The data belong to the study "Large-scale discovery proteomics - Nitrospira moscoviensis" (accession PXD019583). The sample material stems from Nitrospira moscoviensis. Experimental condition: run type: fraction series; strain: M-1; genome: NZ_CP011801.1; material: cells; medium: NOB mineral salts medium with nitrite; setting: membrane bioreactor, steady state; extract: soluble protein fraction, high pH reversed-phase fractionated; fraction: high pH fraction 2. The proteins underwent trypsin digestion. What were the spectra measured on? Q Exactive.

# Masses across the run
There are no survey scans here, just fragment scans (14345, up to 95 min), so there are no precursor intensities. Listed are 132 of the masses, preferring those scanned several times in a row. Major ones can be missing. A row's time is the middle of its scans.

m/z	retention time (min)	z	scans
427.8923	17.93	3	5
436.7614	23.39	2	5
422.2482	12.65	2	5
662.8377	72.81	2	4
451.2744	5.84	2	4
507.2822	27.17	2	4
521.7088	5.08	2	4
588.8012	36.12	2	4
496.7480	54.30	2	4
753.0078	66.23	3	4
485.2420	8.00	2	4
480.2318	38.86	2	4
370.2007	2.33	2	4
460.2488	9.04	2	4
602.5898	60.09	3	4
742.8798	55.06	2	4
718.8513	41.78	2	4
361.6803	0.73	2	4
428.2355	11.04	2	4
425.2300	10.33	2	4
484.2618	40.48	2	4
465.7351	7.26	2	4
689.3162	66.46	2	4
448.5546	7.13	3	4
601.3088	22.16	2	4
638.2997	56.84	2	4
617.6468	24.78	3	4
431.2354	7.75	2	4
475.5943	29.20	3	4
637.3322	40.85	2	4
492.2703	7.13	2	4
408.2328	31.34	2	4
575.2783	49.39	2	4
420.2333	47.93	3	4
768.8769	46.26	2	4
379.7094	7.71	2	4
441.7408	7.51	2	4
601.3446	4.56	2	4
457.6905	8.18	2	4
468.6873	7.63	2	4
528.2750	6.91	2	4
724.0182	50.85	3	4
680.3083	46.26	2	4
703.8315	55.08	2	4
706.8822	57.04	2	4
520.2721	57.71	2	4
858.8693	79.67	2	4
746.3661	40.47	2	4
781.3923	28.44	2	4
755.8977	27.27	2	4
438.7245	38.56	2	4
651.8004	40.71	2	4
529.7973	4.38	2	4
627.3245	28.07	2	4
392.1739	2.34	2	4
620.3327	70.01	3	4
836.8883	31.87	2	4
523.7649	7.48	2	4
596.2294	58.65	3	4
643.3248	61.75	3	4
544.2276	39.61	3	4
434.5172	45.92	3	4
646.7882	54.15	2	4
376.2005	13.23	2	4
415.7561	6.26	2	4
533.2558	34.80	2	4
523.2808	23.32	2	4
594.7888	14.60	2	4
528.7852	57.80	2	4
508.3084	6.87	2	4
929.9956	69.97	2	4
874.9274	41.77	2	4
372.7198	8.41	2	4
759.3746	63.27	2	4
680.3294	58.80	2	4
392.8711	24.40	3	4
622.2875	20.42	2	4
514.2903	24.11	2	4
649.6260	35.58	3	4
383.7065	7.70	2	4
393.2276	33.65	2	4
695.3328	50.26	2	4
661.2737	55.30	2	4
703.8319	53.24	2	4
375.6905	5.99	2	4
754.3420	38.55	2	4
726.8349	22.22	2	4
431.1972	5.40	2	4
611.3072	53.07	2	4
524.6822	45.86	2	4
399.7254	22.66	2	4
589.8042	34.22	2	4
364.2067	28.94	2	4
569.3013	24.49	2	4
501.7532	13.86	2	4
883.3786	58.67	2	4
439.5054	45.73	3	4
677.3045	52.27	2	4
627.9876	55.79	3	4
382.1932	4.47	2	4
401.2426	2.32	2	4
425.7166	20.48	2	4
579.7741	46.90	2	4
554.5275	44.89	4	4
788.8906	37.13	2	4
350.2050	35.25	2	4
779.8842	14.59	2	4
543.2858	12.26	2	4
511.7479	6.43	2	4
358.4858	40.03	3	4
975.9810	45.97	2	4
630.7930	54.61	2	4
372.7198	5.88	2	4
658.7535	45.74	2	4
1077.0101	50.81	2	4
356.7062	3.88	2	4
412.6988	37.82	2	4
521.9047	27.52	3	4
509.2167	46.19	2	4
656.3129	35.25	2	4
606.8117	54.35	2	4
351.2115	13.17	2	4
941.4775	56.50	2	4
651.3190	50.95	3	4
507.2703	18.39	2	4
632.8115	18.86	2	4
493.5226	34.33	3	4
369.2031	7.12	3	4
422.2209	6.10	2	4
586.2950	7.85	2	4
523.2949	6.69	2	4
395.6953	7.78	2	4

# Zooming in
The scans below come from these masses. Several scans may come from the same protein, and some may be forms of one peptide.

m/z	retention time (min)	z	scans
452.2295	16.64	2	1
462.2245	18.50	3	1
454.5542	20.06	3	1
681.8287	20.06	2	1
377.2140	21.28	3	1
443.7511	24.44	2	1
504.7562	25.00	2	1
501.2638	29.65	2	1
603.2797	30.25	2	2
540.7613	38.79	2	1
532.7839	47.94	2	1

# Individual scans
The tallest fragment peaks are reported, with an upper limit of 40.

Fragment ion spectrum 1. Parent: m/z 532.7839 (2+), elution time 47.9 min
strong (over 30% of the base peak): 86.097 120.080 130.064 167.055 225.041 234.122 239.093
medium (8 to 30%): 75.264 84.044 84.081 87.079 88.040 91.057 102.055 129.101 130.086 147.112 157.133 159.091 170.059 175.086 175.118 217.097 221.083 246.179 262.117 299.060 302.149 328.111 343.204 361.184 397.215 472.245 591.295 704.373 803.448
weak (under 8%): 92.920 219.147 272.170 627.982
What each peak is: y1+ +K = 147.112; y2+ +V = 246.179; y5+ +DET = 591.295; y6+ +L = 704.373; y7+ +V = 803.448; b2+ +NF = 262.117; b3+ +V = 361.184; y1-H2O+ = 129.101; y1-NH3+ = 130.086; a2+ = 234.122; imm E-H2O = 84.044; imm K-NH3 = 84.081; imm L/I = 86.097; imm D = 88.040; imm E = 102.055; imm F = 120.080
First choice: NFVLDETVK
Probability: 99%
Source protein: Putative general secretion pathway protein D (NITMOv2_4575, A0A0K2GJ26)

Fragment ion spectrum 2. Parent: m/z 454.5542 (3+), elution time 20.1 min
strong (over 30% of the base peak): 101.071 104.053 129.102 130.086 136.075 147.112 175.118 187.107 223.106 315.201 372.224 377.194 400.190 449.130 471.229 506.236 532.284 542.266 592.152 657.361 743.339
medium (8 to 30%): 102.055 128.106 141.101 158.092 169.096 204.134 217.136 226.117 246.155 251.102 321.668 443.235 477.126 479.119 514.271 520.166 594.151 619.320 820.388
What each peak is: y1+ +R = 175.118; y2+ +A = 246.155; y3+ +M = 377.194; y4+ +E = 506.236; y5+ +L = 619.320; y7+ +SN = 820.388; b3+ +RDQ = 400.190; b4+ +A = 471.229; b5+ +A = 542.266; b7+ +SN = 743.339; y1-NH3+ = 158.092; a4+ = 443.235; a5+ = 514.271; imm Q = 101.071; imm E = 102.055; imm M = 104.053
First choice: RDQAASNLEMAR
Probability: 99%
Source protein: Putative Efflux transporter, RND family, MFP subunit, Macrolide-specific efflux protein (macA, A0A0K2G941)

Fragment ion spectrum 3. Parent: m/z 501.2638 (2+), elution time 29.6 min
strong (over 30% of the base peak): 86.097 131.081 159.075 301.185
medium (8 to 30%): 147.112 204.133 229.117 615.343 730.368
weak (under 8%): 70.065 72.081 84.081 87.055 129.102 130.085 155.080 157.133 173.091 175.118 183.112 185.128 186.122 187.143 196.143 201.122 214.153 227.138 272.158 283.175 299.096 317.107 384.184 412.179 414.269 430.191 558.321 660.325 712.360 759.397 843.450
What each peak is: y1+ +K = 147.112; y2+ +G = 204.133; y3+ +P = 301.185; y4+ +L = 414.269; y6+ +GS = 558.321; y7+ +G = 615.343; y8+ +D = 730.368; y9+ +L = 843.450; b2+ +SA = 159.075; b3+ +L = 272.158; y1-H2O+ = 129.102; y1-NH3+ = 130.085; y2-H2O+ = 186.122; y3-H2O+ = 283.175; y8-H2O+ = 712.360; a2+ = 131.081; internal PG = 155.080; internal AL-CO = 157.133; internal SL-H2O = 183.112; internal AL = 185.128; internal SL = 201.122; internal LD = 229.117; internal DGGS = 317.107; imm P = 70.065; imm K-NH3 = 84.081; imm L/I = 86.097
First choice: SALDGGSLPGK
Probability: 99%
Source protein: DNA gyrase subunit B (gyrB, A0A0K2G792)

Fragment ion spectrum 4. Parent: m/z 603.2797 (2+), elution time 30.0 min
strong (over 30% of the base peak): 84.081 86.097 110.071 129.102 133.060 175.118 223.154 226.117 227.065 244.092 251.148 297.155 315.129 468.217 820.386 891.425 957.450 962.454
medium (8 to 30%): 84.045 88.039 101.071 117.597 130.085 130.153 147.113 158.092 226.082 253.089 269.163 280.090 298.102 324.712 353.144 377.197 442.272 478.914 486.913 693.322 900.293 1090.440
Relative to scan 2, the neutral mass is about 156.10 Da lighter. The peaks in common include that scan's y1+, y3+ and y7+. Shifted by that mass: that scan's b3+ to 244.092 (b2+ here), b4+ to 315.129 (b3+ here).
What each peak is: y1+ +R = 175.118; y3+ +MA = 377.197; y7+ = 820.386; y8+ +A = 891.425; y9+ +A = 962.454; b2+ +DQ = 244.092; b3+ +A = 315.129; y1-NH3+ = 158.092; b2-H2O+ = 226.082; b2-NH3+ = 227.065; b3-NH3+ = 298.102; a1+ = 88.039; imm E-H2O = 84.045; imm L/I = 86.097; imm Q = 101.071
First choice: DQAASNLEMAR
Probability: 99%
Source protein: Putative Efflux transporter, RND family, MFP subunit, Macrolide-specific efflux protein (macA, A0A0K2G941)

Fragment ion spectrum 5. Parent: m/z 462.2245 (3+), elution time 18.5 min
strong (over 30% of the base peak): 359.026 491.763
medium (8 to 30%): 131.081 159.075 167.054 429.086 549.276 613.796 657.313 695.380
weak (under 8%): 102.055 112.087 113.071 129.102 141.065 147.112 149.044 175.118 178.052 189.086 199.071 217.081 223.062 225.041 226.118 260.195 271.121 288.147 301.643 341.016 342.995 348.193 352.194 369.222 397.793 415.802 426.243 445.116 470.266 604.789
What each peak is: y1+ +R = 175.118; y3+ +PP = 369.222; y4+ +T = 470.266; y6+ +PQ = 695.380; y6++ = 348.193; y7++ +R = 426.243; y8++ +M = 491.763; y9++ +D = 549.276; y10++ +E = 613.796; y11++ +S = 657.313; b2+ +AS = 159.075; y3-NH3+ = 352.194; y10-H2O++ = 604.789; b2-H2O+ = 141.065; a2+ = 131.081; imm E = 102.055; imm R-NH3 = 112.087
First choice: ASEDMRPQTPPR
Probability: 99%
Source protein: corrinoid adenosyltransferase (NITMOv2_1603, A0A0K2GBQ9)

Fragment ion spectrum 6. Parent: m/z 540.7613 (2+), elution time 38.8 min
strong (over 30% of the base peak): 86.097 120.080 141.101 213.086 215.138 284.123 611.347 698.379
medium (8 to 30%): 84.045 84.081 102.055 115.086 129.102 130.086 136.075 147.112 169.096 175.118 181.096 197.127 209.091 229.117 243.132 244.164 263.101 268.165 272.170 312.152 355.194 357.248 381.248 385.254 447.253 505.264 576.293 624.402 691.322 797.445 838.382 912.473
What each peak is: y1+ +K = 147.112; y4+ +SNV = 447.253; y5+ +E = 576.293; y6+ +D = 691.322; y7+ +F = 838.382; b2+ +EL = 243.132; y1-H2O+ = 129.102; y1-NH3+ = 130.086; a1+ = 102.055; a2+ = 215.138; imm E-H2O = 84.045; imm K-NH3 = 84.081; imm L/I = 86.097; imm F = 120.080
First choice: ELFDESNVK
Probability: 99%
Source protein: Type IV pilus biogenesis protein PilM (pilM, A0A0K2G9Q3)
Likely interfering peptide: APDVSPEIPR, 2+, precursor 540.78. Ions: b2+ = 169.096; y1+ = 175.118; y2+ = 272.170; b3+ = 284.123; y3+ = 385.254; y5+ = 611.347; y6+ = 698.379; y7+ = 797.445; y8+ = 912.473

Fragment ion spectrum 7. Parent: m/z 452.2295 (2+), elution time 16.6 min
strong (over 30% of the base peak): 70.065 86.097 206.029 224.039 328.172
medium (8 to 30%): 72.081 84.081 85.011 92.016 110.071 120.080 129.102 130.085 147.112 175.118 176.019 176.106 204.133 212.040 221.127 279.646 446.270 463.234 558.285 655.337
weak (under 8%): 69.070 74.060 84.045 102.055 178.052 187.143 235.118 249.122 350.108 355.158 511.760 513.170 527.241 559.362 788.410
What each peak is: y1+ +K = 147.112; y2+ +G = 204.133; y6+ = 558.285; y6++ = 279.646; y7+ +P = 655.337; y7++ = 328.172; b2+ +FT = 249.122; y1-H2O+ = 129.102; y1-NH3+ = 130.085; a2+ = 221.127; internal PAGE = 355.158; imm P = 70.065; imm T = 74.060; imm E-H2O = 84.045; imm K-NH3 = 84.081; imm E = 102.055; imm F = 120.080
First choice: FTPPAGEGK
Probability: 99%
Source protein: Putative Efflux transporter, RND family, MFP subunit, Macrolide-specific efflux protein (macA, A0A0K2G941)

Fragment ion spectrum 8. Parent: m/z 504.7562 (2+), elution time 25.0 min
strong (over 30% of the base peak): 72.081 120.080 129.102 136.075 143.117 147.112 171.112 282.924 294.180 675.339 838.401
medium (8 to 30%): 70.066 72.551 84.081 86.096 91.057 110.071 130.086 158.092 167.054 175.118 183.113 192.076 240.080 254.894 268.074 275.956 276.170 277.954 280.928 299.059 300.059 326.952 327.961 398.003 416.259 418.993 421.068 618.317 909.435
What each peak is: y1+ +R = 175.118; y3+ +LQ = 416.259; y5+ +SD = 618.317; y6+ +G = 675.339; y7+ +Y = 838.401; y8+ +A = 909.435; b2+ +VA = 171.112; y1-NH3+ = 158.092; a2+ = 143.117; imm V = 72.081; imm L/I = 86.096; imm Y = 136.075
First choice: VAYGSDLQR
Probability: 99%
Source protein: histidine kinase (NITMOv2_4036, A0A0K2GHJ7)

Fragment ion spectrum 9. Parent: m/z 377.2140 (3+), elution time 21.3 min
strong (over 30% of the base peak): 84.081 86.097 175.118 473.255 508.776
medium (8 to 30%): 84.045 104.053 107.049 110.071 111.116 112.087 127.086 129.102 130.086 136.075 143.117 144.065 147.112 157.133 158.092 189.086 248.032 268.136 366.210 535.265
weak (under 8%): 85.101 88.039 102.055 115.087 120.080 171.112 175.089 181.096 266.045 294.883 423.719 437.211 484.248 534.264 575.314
What each peak is: y1+ +R = 175.118; y5+ = 575.314; y6++ +R = 366.210; y7++ +D = 423.719; y8++ +V = 473.255; y9++ +A = 508.776; y1-NH3+ = 158.092; a2+ = 157.133; internal AV-CO = 143.117; internal AV = 171.112; imm E-H2O = 84.045; imm L/I = 86.097; imm D = 88.039; imm E = 102.055; imm R-NH3 = 112.087
First choice: LAVDREAVTR
Probability: 99%
Source protein: Argininosuccinate lyase (argH, A0A0K2G7A4)

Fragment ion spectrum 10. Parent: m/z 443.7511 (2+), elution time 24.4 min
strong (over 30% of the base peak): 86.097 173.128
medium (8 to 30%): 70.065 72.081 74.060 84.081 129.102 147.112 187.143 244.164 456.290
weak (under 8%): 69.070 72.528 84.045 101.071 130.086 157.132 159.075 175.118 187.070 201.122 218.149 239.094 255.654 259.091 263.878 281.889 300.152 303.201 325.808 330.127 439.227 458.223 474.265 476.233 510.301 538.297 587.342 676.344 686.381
What each peak is: y1+ +R = 175.118; y4+ +PIA = 456.290; y6+ +TE = 686.381; b2+ +SI = 201.122; a2+ = 173.128; imm P = 70.065; imm T = 74.060; imm E-H2O = 84.045; imm L/I = 86.097
First choice: SITEPIAR
Probability: 90%
Source protein: histidine kinase (NITMOv2_4036, A0A0K2GHJ7)

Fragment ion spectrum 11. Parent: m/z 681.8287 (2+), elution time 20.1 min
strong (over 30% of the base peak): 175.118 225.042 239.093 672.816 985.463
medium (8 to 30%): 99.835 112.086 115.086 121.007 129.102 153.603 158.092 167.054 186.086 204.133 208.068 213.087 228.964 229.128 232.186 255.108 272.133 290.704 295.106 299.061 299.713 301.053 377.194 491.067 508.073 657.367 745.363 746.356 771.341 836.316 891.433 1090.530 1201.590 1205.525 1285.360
What each peak is: y1+ +R = 175.118; y3+ +MA = 377.194; y8+ = 891.433; y10+ +QA = 1090.530; b2+ +RD = 272.133; b9+ = 985.463; y1-NH3+ = 158.092; y2-NH3+ = 229.128; b2-NH3+ = 255.108; precursor-NH3++ = 672.816; imm R-NH3 = 112.086
First choice: RDQAASNLEMAR selected as M+1
Probability: 55%
Also possible: anything else (45%)
Source protein: Putative Efflux transporter, RND family, MFP subunit, Macrolide-specific efflux protein (macA, A0A0K2G941), if the peptide is right

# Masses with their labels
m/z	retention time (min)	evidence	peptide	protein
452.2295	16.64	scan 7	FTPPAGEGK	macA
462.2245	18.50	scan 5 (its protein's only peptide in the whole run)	ASEDMRPQTPPR	corrinoid adenosyltransferase (A0A0K2GBQ9) (rests on one peptide)
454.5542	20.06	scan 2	RDQAASNLEMAR	macA
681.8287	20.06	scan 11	RDQAASNLEMAR selected as M+1 (uncertain)	macA, if the peptide is right
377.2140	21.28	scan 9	LAVDREAVTR	argH
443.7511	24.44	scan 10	SITEPIAR	histidine kinase (A0A0K2GHJ7)
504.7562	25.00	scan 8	VAYGSDLQR	histidine kinase (A0A0K2GHJ7)
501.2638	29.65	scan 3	SALDGGSLPGK	gyrB
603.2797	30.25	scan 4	DQAASNLEMAR	macA
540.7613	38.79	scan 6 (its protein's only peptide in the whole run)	ELFDESNVK	pilM (rests on one peptide)
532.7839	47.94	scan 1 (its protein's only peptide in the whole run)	NFVLDETVK	Putative general secretion pathway protein D (A0A0K2GJ26) (rests on one peptide)

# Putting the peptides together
- Scans 2, 4 and 7: 3 peptides of Putative Efflux transporter, RND family, MFP subunit, Macrolide-specific efflux protein (macA, A0A0K2G941). These scans cover residues 98-109 and 314-322 of its 415 residues. Scan 11 may belong here too.
- Scans 8 and 10: 2 peptides of histidine kinase (NITMOv2_4036, A0A0K2GHJ7). These scans cover residues 211-218 and 355-363 of its 686 residues.